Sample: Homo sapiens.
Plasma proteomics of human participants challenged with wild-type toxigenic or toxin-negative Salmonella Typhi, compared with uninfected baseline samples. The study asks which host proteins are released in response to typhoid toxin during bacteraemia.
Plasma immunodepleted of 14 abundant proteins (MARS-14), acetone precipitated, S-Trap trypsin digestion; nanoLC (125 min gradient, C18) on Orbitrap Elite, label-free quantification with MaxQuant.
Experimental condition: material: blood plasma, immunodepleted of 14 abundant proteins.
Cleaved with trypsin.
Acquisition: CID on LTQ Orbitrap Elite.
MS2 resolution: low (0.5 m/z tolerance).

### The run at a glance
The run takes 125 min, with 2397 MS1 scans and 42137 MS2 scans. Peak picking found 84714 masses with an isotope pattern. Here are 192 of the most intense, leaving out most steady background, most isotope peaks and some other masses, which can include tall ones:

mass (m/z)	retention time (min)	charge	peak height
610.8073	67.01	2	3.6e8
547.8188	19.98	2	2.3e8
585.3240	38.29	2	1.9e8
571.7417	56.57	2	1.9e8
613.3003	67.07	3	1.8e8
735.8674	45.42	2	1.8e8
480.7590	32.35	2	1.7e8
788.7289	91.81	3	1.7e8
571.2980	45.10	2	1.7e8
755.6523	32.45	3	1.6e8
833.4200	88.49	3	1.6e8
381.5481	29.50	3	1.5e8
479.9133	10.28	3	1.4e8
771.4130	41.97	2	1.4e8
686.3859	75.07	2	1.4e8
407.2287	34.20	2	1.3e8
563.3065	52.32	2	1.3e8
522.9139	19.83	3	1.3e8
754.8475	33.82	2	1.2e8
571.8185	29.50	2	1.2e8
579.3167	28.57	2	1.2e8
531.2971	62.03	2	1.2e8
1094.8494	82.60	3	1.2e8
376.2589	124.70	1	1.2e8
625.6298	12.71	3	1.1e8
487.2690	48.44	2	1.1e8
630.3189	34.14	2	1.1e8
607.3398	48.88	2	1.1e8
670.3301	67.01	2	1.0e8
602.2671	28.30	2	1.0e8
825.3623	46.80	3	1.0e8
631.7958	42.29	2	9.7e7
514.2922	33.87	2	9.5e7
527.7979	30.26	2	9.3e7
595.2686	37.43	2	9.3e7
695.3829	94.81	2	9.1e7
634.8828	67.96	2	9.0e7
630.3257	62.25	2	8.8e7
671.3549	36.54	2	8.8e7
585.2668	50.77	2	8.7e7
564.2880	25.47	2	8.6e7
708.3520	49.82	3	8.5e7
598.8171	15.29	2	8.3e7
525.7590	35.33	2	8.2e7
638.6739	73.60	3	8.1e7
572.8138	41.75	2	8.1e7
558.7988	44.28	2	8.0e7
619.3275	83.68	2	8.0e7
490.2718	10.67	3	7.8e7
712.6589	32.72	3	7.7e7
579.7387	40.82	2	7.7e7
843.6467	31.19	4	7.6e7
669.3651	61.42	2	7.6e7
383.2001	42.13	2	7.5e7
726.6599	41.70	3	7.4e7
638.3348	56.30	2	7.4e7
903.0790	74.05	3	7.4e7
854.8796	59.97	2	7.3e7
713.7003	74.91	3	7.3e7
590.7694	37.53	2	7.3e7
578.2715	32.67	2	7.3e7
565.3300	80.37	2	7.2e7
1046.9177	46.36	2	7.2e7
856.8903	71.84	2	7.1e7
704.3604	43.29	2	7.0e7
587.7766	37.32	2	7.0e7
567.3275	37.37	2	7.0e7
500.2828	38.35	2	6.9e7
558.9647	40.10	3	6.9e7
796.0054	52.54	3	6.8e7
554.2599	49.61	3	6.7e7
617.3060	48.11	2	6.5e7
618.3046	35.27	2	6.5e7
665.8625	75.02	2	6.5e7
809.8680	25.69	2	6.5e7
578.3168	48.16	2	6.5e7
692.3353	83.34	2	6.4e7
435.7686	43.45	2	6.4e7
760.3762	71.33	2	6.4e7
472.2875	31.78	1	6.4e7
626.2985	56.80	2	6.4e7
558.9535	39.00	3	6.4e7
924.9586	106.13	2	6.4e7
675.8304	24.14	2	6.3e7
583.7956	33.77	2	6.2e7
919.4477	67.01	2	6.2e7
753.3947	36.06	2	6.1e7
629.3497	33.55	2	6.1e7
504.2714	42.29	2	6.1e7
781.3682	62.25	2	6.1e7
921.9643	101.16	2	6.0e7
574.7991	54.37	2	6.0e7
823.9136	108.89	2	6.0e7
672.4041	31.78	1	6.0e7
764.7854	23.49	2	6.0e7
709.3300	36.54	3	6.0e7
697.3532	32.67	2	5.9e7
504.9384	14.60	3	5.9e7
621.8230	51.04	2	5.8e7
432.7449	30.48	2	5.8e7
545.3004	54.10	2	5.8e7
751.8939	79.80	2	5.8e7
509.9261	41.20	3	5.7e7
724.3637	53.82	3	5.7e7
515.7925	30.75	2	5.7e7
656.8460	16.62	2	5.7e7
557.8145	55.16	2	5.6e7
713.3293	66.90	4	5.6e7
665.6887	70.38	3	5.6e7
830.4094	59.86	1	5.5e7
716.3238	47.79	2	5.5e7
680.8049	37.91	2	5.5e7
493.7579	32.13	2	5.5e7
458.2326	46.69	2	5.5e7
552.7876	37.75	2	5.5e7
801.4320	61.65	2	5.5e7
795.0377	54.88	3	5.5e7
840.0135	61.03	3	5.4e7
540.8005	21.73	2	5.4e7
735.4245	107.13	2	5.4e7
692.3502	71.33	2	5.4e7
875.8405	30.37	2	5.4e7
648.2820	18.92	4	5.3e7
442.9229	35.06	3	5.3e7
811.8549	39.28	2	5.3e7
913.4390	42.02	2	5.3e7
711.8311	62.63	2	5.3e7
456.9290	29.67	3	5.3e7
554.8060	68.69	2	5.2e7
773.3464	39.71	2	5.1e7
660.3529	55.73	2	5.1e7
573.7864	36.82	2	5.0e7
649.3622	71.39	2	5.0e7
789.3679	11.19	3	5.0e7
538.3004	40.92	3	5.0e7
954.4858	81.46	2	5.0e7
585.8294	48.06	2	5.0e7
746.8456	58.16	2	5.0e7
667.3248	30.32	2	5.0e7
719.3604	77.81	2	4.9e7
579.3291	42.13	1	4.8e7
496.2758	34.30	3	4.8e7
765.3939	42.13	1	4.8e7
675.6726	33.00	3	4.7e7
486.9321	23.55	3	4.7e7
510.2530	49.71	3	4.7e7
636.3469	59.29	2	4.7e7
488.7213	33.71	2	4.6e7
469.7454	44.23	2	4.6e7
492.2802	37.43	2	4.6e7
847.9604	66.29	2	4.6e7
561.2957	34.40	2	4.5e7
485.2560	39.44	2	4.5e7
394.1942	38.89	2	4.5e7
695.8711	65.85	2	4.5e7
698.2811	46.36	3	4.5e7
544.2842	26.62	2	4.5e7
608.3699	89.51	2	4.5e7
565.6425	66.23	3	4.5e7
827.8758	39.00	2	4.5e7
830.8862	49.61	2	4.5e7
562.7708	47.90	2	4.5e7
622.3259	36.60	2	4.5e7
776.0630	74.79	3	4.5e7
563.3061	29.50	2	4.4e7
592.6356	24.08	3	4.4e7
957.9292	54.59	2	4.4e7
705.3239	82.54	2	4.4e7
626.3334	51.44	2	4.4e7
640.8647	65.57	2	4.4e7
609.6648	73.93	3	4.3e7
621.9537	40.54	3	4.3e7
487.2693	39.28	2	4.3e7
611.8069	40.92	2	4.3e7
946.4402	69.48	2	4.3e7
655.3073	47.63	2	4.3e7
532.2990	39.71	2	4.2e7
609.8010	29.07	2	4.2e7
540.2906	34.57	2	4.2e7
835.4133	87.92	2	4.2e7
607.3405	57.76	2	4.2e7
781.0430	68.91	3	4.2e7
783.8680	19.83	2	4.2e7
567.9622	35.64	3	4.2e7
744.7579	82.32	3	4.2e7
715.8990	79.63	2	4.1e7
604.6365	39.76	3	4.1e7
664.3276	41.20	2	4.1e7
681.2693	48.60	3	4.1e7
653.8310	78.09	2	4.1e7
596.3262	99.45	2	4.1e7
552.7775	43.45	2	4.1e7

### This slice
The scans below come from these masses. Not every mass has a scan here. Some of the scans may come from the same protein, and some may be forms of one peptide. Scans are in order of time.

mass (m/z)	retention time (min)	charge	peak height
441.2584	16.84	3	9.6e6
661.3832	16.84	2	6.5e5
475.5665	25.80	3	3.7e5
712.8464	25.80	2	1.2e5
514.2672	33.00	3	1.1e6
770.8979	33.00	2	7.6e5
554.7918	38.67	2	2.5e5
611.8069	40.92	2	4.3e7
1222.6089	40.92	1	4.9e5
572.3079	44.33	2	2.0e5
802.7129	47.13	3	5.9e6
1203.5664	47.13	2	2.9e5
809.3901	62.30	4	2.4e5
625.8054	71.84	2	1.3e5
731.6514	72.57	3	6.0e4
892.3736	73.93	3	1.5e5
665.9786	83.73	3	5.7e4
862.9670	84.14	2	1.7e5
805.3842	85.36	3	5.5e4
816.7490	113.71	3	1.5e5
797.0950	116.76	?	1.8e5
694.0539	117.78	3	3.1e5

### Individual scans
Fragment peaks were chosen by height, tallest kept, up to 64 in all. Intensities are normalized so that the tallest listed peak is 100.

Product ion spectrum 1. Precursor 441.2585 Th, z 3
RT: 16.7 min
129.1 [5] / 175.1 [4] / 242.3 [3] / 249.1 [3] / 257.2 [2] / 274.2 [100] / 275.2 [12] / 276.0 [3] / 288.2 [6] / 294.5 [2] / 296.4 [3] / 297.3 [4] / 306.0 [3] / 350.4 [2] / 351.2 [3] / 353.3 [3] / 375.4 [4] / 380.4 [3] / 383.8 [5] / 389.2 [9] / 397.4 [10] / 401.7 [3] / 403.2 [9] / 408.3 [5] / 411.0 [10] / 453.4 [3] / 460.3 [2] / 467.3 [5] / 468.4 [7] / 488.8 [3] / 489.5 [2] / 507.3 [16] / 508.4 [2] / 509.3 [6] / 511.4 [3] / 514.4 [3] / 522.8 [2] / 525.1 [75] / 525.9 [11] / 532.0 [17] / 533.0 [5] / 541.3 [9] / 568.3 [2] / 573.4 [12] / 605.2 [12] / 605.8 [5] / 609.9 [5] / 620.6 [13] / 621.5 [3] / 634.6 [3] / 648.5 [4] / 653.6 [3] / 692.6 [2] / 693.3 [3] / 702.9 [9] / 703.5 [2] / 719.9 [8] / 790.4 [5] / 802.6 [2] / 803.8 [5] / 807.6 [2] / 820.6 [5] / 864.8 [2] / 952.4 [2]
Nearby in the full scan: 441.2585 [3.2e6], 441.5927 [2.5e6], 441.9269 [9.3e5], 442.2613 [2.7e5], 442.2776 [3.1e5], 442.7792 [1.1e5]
Peaks accounted for: y1 (175.1), b2 (242.3), y2 (274.2), b3-NH3 (353.3), b6²⁺ (375.4), y3 (389.2), y7²⁺ (408.3), b7²⁺ (411.0), b8²⁺ (467.3), b4 (507.3), b4 iso1 (508.4), b9²⁺ (525.1), y9-H2O²⁺ (532.0), y5 (573.4), y10²⁺ (605.2), b5 (620.6), b5 iso1 (621.5), b7 (820.6), y8 (952.4)
ID: LKQHIEAIDVR
Conf.: confident, 99%

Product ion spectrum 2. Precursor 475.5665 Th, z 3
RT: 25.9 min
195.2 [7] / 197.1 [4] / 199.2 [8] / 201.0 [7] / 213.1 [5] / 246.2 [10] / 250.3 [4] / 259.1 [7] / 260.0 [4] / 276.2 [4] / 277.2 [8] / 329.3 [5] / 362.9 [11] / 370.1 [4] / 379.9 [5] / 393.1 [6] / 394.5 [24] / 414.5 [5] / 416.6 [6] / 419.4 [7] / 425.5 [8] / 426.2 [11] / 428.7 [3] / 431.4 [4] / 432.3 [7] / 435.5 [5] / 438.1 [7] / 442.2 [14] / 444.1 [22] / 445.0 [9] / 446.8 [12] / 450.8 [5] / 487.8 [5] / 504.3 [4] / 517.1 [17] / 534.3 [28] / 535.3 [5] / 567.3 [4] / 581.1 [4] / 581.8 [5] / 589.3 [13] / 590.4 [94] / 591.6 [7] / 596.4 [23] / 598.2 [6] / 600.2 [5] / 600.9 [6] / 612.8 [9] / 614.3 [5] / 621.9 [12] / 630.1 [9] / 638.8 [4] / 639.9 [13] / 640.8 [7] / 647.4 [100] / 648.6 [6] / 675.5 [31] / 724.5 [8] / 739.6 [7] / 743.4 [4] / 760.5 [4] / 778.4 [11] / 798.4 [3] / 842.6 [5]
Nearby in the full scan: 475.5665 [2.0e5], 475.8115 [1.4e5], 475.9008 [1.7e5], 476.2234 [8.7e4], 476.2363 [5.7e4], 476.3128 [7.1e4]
Peaks accounted for: b2 (246.2), b3 (393.1), y4 (419.4), y9²⁺ (517.1), y5 (534.3), y5 iso1 (535.3), b10²⁺ (589.3), y10²⁺ (590.4), b11²⁺ (639.9), y6 or y11²⁺ (647.4), b6 (778.4)
ID: MNFKQELN[Deamidated]GNTK
Conf.: fairly confident, 95%

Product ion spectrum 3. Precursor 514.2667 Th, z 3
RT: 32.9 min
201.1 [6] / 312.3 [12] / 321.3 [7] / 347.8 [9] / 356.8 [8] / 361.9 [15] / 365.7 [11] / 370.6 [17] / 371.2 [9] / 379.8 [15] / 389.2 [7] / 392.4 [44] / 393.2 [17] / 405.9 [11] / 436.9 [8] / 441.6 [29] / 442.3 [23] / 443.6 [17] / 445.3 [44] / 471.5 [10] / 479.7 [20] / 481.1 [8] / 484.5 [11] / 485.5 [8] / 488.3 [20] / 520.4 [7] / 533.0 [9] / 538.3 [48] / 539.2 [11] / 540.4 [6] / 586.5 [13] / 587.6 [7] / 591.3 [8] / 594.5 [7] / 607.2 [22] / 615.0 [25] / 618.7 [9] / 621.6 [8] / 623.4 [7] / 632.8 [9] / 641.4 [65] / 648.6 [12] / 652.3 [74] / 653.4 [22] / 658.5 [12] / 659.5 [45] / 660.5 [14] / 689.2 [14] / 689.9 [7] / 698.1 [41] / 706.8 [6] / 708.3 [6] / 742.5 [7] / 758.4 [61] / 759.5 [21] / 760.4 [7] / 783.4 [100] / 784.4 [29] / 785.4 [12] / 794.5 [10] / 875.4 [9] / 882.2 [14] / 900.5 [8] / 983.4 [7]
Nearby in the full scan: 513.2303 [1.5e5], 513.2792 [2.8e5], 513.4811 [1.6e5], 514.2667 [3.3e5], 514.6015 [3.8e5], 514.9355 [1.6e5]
Peaks accounted for: b6-H2O²⁺ (321.3), b7²⁺ (379.8), y6²⁺ (392.4), b8²⁺ (445.3), y4-H2O (520.4), y4 (538.3), y4 iso1 (539.2), y10²⁺ (586.5), b11-H2O²⁺ (623.4), b11²⁺ (632.8), y11-H2O²⁺ or b6-H2O (641.4), y5 (652.3), y5 iso1 (653.4), b6 (659.5), b6 iso1 (660.5), b12²⁺ (698.1), y12²⁺ (706.8), b7 (758.4), b7 iso1 (759.5), y6 (783.4), y6 iso1 (784.4), y8 (983.4)
ID: KLQSTTVMNPYMK
Conf.: confident, 99%

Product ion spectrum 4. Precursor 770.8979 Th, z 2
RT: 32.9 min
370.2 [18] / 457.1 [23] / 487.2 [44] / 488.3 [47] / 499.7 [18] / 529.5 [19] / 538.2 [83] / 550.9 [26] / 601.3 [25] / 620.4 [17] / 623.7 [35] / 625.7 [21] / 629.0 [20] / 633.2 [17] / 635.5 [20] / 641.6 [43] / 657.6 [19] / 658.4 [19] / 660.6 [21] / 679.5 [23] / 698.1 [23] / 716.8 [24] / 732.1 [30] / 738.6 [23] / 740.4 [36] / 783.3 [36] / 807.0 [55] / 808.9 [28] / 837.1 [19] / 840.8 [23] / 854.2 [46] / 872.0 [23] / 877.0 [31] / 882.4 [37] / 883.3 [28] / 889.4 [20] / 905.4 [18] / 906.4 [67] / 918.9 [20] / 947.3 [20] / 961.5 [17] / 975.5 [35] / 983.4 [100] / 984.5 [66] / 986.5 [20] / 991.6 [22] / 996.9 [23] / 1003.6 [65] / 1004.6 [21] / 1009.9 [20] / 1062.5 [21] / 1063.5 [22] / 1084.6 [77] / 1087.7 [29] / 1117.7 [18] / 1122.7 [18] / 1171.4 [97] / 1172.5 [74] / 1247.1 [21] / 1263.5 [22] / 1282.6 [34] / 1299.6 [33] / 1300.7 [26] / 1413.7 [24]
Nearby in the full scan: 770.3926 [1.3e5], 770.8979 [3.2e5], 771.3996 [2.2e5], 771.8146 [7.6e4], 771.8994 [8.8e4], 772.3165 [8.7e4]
The same neutral mass as scan 3, in a different charge state and at about the same time. The peaks in common include scan 3's y4, y6 and y8.
Peaks accounted for: b3 (370.2), y4 (538.2), b10²⁺ (550.9), b7-H2O (740.4), y6 (783.3), y7 (882.4), b8 (889.4), y8 (983.4), y8 iso1 (984.5), b9-NH3 (986.5), b9 (1003.6), b9 iso1 (1004.6), y9 (1084.6), y10 (1171.4), y10 iso1 (1172.5), b11 (1263.5), y11 (1299.6), y11 iso1 (1300.7)
ID: KLQSTTVMNPYMK
Conf.: confident, 99%

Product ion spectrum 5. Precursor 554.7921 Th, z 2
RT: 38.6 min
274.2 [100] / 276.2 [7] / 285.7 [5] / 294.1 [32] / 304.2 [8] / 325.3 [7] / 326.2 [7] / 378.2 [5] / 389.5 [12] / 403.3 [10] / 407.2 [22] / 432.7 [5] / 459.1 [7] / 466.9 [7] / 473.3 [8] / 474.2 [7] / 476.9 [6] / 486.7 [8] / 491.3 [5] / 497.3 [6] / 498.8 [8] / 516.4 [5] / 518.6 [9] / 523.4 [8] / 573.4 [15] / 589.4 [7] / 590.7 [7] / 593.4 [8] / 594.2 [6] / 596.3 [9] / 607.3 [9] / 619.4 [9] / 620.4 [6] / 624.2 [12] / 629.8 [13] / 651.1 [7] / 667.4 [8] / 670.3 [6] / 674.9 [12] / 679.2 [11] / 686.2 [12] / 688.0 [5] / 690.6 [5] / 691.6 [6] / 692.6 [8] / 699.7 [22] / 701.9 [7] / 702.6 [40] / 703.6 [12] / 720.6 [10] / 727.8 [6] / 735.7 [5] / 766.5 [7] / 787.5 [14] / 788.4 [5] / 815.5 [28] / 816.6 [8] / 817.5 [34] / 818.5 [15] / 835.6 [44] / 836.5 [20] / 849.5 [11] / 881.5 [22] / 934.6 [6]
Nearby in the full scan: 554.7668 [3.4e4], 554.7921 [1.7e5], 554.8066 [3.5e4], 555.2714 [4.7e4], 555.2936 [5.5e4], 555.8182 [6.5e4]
Compared with scan 1, this peptide measures about 213.18 Da lighter. Recurring here: scan 1's y2 and y5. Shifted by that mass: that scan's b4 to 294.1 (b2 here), b5 to 407.2 (b3 here), b7 to 607.3 (b5 here).
Peaks accounted for: y2 (274.2), b2-H2O (276.2), b2 (294.1), y3 or b3-H2O (389.5), b3 (407.2), y8²⁺ (476.9), y5 (573.4), b5-H2O (589.4), b5 (607.3), y6 (702.6), y6 iso1 (703.6), b6 (720.6), y7 (815.5), y7 iso1 (816.6), b7-H2O (817.5), b7-H2O iso1 (818.5), b7 (835.6), b7 iso1 (836.5)
ID: [Formyl]-QHIEAIDVR
Conf.: fairly confident, 90%

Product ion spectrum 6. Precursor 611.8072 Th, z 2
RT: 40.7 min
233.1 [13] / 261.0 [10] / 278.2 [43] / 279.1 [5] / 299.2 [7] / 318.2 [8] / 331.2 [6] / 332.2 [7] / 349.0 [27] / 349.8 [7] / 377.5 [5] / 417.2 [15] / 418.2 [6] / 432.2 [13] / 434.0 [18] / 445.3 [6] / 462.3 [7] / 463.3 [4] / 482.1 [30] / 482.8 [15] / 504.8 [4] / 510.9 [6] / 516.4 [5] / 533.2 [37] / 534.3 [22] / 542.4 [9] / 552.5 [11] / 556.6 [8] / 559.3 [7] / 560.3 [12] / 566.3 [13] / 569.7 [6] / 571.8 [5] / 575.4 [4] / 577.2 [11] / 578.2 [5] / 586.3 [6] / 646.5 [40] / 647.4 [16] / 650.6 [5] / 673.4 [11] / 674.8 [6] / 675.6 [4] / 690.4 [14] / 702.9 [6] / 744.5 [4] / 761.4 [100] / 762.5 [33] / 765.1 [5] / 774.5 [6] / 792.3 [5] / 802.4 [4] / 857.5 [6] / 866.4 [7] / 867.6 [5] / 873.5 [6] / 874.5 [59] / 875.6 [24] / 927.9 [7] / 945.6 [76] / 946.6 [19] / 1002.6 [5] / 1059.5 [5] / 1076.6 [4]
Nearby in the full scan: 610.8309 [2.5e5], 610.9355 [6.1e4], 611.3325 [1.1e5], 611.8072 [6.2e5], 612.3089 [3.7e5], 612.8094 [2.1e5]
Peaks accounted for: b2-NH3 (261.0), b2 (278.2), y3 (318.2), b3-H2O (331.2), b3-NH3 (332.2), y4 (432.2), b4-NH3 (445.3), b4 (462.3), y5 (533.2), b5-H2O (559.3), b5-NH3 (560.3), b5 (577.2), b5 iso1 (578.2), y6 (646.5), y6 iso1 (647.4), b6-NH3 (673.4), b6 (690.4), y7 (761.4), y7 iso1 (762.5), y8-NH3 (857.5), y8 (874.5), y8 iso1 (875.6), y9 (945.6), y9 iso1 (946.6), b10 (1076.6)
ID: YNALDLTNNGK
Conf.: confident, 99%

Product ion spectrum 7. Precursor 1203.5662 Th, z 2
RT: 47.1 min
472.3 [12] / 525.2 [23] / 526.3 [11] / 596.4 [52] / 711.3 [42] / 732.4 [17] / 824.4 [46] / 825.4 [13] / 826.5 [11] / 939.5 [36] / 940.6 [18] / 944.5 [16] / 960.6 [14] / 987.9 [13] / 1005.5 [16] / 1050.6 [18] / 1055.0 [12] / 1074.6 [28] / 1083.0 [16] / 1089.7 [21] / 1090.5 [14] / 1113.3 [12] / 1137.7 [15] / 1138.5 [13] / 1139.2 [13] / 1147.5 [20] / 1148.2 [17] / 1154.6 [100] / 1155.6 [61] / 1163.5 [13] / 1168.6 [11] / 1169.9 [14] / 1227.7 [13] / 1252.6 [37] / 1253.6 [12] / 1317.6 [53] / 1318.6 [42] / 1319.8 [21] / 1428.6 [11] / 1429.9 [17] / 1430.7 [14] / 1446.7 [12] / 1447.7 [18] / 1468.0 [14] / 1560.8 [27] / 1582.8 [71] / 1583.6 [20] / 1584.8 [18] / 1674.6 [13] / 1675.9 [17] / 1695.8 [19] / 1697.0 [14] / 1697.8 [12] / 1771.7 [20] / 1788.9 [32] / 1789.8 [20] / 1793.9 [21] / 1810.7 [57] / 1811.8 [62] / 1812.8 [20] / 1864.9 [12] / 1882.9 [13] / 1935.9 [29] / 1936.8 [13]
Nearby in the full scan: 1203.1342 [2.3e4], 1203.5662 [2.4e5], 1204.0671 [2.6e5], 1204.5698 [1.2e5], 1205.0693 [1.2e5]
Peaks accounted for: y4 (525.2), y4 iso1 (526.3), y5 (596.4), y6 (711.3), b6 (732.4), y7 (824.4), y7 iso1 (825.4), y8 (939.5), y8 iso1 (940.6), b8 (960.6), y9-NH3 (1050.6), y18²⁺ (1083.0), b9 (1089.7), b9 iso1 (1090.5), y10 (1154.6), y10 iso1 (1155.6), b10 (1252.6), b10 iso1 (1253.6), y11 (1317.6), y11 iso1 (1318.6), y12 (1446.7), y13 (1560.8), b13 (1582.8), b13 iso1 (1583.6), y14 (1674.6), b14 (1695.8), y15-NH3 (1771.7), y15 (1788.9), y15 iso1 (1789.8), b16-NH3 (1864.9), y16 (1935.9), y16 iso1 (1936.8)
ID: LKTQFNNNEYSQDLDAYNTK
Conf.: confident, 99%

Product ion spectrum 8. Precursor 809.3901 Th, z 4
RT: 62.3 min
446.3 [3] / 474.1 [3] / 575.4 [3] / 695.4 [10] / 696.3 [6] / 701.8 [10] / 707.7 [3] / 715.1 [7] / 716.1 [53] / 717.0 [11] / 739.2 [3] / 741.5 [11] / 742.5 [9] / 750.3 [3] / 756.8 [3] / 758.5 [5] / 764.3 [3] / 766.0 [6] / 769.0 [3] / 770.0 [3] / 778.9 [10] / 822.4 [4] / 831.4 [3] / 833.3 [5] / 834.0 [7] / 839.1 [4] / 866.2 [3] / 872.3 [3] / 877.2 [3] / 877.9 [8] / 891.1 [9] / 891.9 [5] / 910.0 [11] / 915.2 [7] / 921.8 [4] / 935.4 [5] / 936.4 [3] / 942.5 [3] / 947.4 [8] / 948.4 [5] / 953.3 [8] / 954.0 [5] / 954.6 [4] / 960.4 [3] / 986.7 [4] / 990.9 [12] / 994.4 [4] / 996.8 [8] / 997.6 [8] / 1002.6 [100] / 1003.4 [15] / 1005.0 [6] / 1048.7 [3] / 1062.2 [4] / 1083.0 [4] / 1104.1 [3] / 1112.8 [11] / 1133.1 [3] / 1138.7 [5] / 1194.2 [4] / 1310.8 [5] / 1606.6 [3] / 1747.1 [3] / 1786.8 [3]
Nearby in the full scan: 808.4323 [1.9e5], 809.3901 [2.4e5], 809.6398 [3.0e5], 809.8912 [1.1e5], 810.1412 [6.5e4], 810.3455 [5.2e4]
Peaks accounted for: y4 (446.3), y5 (575.4), y13²⁺ (716.1), b7-NH3 (831.4), y23³⁺ (877.9), y16²⁺ (891.1), y17²⁺ (947.4), y9-H2O (954.6), b8-NH3 (994.4), y26³⁺ (1002.6), y18²⁺ (1005.0), y20²⁺ (1112.8), y21²⁺ (1194.2)
ID: TQFNNNEYSQDLDAYN[Deamidated]TKDKIGVELTGR
Conf.: leaning, 65%
Alternatives: TQFNNNEYSQDLDAYNTKDKIGVELTGR via the M+1 peak [doubtful, 10%]
The extra dalton could be deamidation or an isotope peak.

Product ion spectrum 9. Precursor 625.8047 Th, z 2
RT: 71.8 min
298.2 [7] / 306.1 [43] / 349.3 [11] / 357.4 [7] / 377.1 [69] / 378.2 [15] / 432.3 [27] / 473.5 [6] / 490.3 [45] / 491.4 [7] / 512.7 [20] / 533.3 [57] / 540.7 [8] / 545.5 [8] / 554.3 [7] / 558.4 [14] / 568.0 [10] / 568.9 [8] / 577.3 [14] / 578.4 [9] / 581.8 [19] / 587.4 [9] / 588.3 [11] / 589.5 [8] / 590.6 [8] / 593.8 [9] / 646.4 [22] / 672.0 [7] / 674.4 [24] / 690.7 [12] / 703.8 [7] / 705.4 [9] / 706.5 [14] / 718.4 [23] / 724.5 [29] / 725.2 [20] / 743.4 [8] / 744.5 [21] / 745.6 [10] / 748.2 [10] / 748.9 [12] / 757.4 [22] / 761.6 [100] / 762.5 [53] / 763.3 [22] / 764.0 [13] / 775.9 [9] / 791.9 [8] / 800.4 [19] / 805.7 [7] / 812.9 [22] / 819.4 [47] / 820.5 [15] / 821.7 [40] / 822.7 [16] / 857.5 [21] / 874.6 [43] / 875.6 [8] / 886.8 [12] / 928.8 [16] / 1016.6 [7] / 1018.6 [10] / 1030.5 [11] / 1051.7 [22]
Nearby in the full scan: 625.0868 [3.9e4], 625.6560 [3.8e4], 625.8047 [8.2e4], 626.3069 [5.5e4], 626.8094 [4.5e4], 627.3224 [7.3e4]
Against scan 6, this peptide measures about 28.00 Da heavier. Recurring here: scan 6's y4, y5, y6, y7 and y8. Moved by the same mass: scan 6's b2 to 306.1, b4 to 490.3, b6 to 718.4.
Peaks accounted for: b2 (306.1), a3 (349.3), b3 (377.1), b3 iso1 (378.2), y4 (432.3), b4 (490.3), b4 iso1 (491.4), y5 (533.3), b5-H2O (587.4), b5-NH3 (588.3), y6 (646.4), b6 (718.4), y7-H2O (743.4), y7 (761.6), y7 iso1 (762.5), b7 (819.4), b7 iso1 (820.5), y8-NH3 (857.5), y8 (874.6), y8 iso1 (875.6), b9-NH3 (1030.5)
ID: [Formyl]-YNALDLTNNGK
Conf.: fairly confident, 90%

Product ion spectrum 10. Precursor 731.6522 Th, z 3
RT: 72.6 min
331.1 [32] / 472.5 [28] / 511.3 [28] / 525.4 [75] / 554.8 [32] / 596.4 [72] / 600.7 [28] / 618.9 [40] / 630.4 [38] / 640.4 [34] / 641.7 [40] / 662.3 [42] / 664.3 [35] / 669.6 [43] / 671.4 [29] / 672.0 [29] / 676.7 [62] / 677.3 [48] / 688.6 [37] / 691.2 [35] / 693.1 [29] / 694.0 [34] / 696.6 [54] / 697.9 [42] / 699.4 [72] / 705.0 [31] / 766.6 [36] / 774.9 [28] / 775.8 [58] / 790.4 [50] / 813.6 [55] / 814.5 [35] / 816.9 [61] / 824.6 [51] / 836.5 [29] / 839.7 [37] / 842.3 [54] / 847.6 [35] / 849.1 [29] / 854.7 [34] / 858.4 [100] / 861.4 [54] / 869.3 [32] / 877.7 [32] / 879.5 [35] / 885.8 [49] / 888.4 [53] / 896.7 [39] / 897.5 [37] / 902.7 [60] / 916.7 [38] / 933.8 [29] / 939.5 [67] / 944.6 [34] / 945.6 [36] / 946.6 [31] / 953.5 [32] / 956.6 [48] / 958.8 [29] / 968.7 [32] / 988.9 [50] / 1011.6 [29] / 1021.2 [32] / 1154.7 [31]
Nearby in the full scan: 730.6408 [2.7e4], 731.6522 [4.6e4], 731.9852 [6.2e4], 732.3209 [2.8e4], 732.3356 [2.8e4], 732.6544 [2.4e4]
Peaks accounted for: y4 (525.4), y5 (596.4), y7 (824.6), b15²⁺ (916.7), y8 (939.5), y16²⁺ (968.7), a8 (1011.6), y10 (1154.7)
ID: [Formyl]-TQFNNNEYSQDLDAYNTK
Conf.: doubtful, 30%

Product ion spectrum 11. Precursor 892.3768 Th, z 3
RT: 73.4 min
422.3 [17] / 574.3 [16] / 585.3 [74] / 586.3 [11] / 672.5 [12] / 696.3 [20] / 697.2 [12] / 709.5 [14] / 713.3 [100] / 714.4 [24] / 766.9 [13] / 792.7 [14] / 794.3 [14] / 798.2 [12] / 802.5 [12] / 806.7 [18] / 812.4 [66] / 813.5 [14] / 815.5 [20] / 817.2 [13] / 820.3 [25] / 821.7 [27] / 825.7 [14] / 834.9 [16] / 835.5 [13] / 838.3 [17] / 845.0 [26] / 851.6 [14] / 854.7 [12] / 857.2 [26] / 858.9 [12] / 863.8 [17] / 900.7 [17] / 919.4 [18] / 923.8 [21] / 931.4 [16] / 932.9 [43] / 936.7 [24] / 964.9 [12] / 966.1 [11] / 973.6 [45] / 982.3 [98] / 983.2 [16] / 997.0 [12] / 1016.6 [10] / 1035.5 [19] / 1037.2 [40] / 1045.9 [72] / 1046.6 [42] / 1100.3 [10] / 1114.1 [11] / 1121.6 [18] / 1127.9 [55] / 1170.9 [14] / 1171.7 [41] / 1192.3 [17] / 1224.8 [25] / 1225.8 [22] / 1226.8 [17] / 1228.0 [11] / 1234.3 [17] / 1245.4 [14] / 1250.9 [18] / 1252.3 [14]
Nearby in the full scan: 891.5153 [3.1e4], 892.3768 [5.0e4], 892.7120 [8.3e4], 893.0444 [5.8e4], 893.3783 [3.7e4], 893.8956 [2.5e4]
Peaks accounted for: y3 (422.3), y9²⁺ (574.3), y4 (585.3), y4 iso1 (586.3), y5 (713.3), y5 iso1 (714.4), y6 (812.4), y6 iso1 (813.5), b14²⁺ (815.5), b7 (820.3), y13²⁺ (821.7), b8 (919.4), b16²⁺ (932.9), b17²⁺ (982.3), b18-H2O²⁺ (1037.2), b18²⁺ (1045.9), y8 (1046.6), b19²⁺ (1127.9), b20²⁺ (1170.9)
ID: GND[Dehydrated]DHWIVDTDYDTYAVQYSC[Carbamidomethyl]R
Conf.: doubtful, 25%
Alternatives: GNDD[Dehydrated]HWIVDTDYDTYAVQYSC[Carbamidomethyl]R [doubtful, 25%]; GNDDHWIVD[Dehydrated]TDYDTYAVQYSC[Carbamidomethyl]R [doubtful, 15%]; GNDDHWIVDTDYD[Dehydrated]TYAVQYSC[Carbamidomethyl]R [doubtful, 10%]
Too few site-determining ions to place the modification firmly.

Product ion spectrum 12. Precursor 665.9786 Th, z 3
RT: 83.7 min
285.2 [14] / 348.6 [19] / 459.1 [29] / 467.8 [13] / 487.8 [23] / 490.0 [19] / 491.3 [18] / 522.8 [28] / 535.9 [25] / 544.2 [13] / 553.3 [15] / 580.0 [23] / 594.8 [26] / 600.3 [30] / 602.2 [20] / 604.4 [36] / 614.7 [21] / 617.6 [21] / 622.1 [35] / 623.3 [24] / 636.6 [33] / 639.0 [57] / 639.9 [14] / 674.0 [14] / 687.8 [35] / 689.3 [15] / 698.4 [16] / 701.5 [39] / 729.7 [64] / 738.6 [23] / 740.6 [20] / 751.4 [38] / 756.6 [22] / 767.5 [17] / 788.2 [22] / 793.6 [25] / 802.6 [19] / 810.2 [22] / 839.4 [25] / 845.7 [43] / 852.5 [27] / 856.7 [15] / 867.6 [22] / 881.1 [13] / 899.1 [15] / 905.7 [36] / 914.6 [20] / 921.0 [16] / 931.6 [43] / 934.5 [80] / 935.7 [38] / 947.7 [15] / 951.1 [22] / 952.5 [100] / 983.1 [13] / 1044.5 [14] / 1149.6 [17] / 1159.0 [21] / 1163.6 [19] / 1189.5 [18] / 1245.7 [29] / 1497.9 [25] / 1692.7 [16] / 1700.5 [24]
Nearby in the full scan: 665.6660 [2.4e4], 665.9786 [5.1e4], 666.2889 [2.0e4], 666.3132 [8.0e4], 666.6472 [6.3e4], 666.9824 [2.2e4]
Peaks accounted for: b9²⁺ (522.8), b10²⁺ (580.0), y4 (604.4), b12-H2O²⁺ (687.8), y11²⁺ (729.7), y5 (751.4), y12-H2O²⁺ (756.6), b8 (931.6), y7-H2O (934.5), y7-H2O iso1 (935.7), y7 (952.5), b9 (1044.5), b11 (1245.7)
ID: LPQQAN[Deamidated]DYLNSFNWER
Conf.: tentative, 50%
Alternatives: LPQQ[Deamidated]ANDYLNSFNWER [doubtful, 25%]; LPQ[Deamidated]QANDYLNSFNWER [doubtful, 20%]
Too few site-determining ions to place the modification firmly.

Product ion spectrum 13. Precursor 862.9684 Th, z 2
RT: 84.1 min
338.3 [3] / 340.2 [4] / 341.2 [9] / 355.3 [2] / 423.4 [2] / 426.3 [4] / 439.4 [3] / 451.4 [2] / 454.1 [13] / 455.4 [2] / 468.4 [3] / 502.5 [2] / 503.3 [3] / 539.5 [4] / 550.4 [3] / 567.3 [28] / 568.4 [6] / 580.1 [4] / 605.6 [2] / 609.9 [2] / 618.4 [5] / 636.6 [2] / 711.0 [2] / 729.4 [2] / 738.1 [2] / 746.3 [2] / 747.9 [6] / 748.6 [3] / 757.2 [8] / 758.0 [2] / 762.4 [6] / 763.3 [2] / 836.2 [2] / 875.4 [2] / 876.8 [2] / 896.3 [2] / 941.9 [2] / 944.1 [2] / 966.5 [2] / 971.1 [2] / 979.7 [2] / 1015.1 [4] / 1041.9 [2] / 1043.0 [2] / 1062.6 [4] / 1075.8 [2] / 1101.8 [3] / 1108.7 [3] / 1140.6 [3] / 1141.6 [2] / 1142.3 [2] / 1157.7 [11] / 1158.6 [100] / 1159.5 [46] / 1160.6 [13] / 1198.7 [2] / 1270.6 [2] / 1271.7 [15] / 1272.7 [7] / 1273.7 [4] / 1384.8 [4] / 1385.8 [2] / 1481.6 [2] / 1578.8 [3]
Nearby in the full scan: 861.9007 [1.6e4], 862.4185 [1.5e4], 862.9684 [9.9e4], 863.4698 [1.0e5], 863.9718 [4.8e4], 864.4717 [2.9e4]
Peaks accounted for: b3 (341.2), a4 (426.3), b4 (454.1), y4 (503.3), a5 (539.5), b5-NH3 (550.4), b5 (567.3), b5 iso1 (568.4), y9²⁺ (580.1), y5 (618.4), y12-H2O²⁺ (747.9), y12²⁺ (757.2), y9-H2O (1140.6), y9 (1158.6), y9 iso1 (1159.5), y10 (1271.7), y10 iso1 (1272.7), y11 (1384.8), y11 iso1 (1385.8), b13 (1578.8)
ID: IVQILPWEQN[Deamidated]EQVK
Conf.: leaning, 70%
Alternatives: IVQILPWEQ[Deamidated]NEQVK [doubtful, 20%]; IVQILPWEQNEQ[Deamidated]VK [doubtful, 5%]
Too few site-determining ions to place the modification firmly.

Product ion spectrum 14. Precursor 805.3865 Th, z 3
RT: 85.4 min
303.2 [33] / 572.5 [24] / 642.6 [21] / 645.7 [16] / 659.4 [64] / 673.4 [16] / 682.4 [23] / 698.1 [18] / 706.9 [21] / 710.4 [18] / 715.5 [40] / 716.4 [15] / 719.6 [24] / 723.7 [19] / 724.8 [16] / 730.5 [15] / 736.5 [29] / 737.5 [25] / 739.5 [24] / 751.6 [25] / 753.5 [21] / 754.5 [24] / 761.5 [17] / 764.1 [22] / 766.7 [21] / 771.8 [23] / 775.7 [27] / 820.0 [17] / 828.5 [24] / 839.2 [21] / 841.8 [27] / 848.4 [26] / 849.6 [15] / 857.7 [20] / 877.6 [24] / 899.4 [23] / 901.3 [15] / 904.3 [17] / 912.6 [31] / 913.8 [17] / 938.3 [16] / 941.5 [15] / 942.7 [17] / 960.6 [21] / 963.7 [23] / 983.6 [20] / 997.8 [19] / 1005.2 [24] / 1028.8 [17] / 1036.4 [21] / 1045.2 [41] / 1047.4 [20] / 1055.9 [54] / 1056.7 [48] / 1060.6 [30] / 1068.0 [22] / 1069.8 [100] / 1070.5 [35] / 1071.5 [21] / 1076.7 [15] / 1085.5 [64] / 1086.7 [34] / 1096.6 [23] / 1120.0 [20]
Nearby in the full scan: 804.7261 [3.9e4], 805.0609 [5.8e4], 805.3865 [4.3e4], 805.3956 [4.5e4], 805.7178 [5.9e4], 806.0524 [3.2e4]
Peaks accounted for: y6 (682.4), y7 (753.5), y16²⁺ (912.6), y9 (983.6), y18²⁺ (1005.2), y19²⁺ (1069.8), b18²⁺ (1070.5), y10 (1096.6)
ID: FQ[Deamidated]EGQEEERLALETALMYGAK
Conf.: tentative, 55%
Alternatives: FQEGQ[Deamidated]EEERLALETALMYGAK [doubtful, 25%]
Too few site-determining ions to place the modification firmly.

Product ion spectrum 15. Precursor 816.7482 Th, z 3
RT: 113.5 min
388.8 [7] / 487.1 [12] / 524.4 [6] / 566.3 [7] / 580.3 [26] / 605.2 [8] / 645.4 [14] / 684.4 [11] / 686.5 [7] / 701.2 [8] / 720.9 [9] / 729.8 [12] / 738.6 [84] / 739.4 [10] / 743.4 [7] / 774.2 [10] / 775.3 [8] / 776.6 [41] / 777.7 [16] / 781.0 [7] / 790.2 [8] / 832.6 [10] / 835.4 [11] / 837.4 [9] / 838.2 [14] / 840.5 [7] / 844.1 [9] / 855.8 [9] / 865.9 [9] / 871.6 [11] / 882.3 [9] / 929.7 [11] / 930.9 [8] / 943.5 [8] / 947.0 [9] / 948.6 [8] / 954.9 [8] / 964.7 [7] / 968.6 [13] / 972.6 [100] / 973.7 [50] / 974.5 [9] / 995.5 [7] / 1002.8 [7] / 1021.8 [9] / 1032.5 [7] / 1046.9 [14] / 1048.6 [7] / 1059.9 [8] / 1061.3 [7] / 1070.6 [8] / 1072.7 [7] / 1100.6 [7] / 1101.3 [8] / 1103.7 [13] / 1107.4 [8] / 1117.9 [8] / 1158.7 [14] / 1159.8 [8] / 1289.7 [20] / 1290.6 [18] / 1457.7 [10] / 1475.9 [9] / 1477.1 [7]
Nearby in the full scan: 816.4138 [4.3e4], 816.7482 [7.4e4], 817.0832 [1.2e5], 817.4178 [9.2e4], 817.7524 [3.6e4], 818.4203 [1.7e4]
Peaks accounted for: y6²⁺ (388.8), y8²⁺ (487.1), b5 (605.2), b11²⁺ (645.4), b12²⁺ (738.6), y6 (776.6), y6 iso1 (777.7), b7 (832.6), y14²⁺ (865.9), y8 (972.6), y8 iso1 (973.7), y16²⁺ (995.5), b9 (1048.6), y17²⁺ (1059.9), y9 (1158.7), y9 iso1 (1159.8), b11 (1289.7), b11 iso1 (1290.6), b12-H2O (1457.7), b12 (1475.9), b12 iso1 (1477.1)
ID: TIDQM[Oxidation]LNSELQWPVPDIYLR via the M+1 peak
Conf.: fairly confident, 90%

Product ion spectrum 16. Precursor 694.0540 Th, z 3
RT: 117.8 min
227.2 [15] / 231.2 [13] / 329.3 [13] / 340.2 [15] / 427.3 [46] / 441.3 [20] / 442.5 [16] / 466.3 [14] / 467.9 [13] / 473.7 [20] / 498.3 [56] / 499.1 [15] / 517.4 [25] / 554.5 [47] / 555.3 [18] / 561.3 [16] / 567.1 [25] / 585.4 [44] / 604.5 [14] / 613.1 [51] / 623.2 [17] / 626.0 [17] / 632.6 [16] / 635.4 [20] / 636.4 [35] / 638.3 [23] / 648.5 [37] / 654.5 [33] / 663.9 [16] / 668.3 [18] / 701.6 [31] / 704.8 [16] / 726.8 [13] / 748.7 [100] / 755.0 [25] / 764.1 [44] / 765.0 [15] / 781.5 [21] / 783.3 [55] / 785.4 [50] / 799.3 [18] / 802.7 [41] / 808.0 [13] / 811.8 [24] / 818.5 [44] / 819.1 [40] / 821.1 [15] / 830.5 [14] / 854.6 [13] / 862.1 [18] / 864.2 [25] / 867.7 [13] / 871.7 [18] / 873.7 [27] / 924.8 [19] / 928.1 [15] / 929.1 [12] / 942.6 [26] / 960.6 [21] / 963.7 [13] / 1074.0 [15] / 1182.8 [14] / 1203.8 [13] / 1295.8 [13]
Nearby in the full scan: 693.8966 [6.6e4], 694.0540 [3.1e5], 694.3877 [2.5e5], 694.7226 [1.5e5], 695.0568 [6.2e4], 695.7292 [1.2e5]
Peaks accounted for: y2 (227.2), y3 (340.2), y4 (427.3), b4 (441.3), y5 (498.3), y5 iso1 (499.1), b5 (554.5), b5 iso1 (555.3), y6 (585.4), b10²⁺ (613.1), b11²⁺ (648.5), b12²⁺ (704.8), b13²⁺ (748.7), y14-H2O²⁺ (755.0), y14²⁺ (764.1), y8 (785.4), b15-H2O²⁺ (818.5), b7 (854.6), b16-H2O²⁺ (862.1), b11 (1295.8)
ID: ITLIINWLQEALSSASLAH
Conf.: confident, 99%

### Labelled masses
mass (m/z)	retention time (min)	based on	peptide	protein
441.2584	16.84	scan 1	LKQHIEAIDVR	APOB
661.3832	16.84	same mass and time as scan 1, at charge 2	LKQHIEAIDVR	APOB
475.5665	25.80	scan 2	MNFKQELN[Deamidated]GNTK	APOB
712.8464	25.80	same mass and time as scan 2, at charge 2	MNFKQELN[Deamidated]GNTK	APOB
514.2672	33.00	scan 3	KLQSTTVMNPYMK	APOB
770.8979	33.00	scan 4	KLQSTTVMNPYMK	APOB
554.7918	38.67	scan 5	[Formyl]-QHIEAIDVR	APOB
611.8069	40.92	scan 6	YNALDLTNNGK	APOB
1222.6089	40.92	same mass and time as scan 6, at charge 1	YNALDLTNNGK	APOB
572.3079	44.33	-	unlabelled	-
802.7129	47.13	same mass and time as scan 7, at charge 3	LKTQFNNNEYSQDLDAYNTK	APOB
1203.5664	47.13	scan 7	LKTQFNNNEYSQDLDAYNTK	APOB
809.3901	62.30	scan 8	TQFNNNEYSQDLDAYN[Deamidated]TKDKIGVELTGR (uncertain)	APOB, if the peptide is right
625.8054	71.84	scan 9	[Formyl]-YNALDLTNNGK	APOB
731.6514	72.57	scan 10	[Formyl]-TQFNNNEYSQDLDAYNTK (only a guess)	APOB, if the peptide is right
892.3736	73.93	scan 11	GND[Dehydrated]DHWIVDTDYDTYAVQYSC[Carbamidomethyl]R (only a guess)	RBP4, if the peptide is right
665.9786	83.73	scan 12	LPQQAN[Deamidated]DYLNSFNWER (site uncertain)	APOB
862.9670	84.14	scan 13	IVQILPWEQN[Deamidated]EQVK (site uncertain)	APOB
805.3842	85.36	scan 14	FQ[Deamidated]EGQEEERLALETALMYGAK (site uncertain)	F13A1
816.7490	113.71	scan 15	TIDQM[Oxidation]LNSELQWPVPDIYLR via the M+1 peak	APOB
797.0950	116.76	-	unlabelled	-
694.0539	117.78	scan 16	ITLIINWLQEALSSASLAH	APOB

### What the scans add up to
- Scans 1, 2, 3, 4, 5, 6, 7, 9, 12, 13, 15 and 16: 10 peptides of Apolipoprotein B-100 (APOB, P04114). These scans cover residues 577-590, 1803-1813, 1983-2002, 2118-2133, 2285-2295, 2489-2507, 2675-2694, 3438-3449 and 4541-4553 of its 4563 residues. Scans 8 and 10 may belong here too.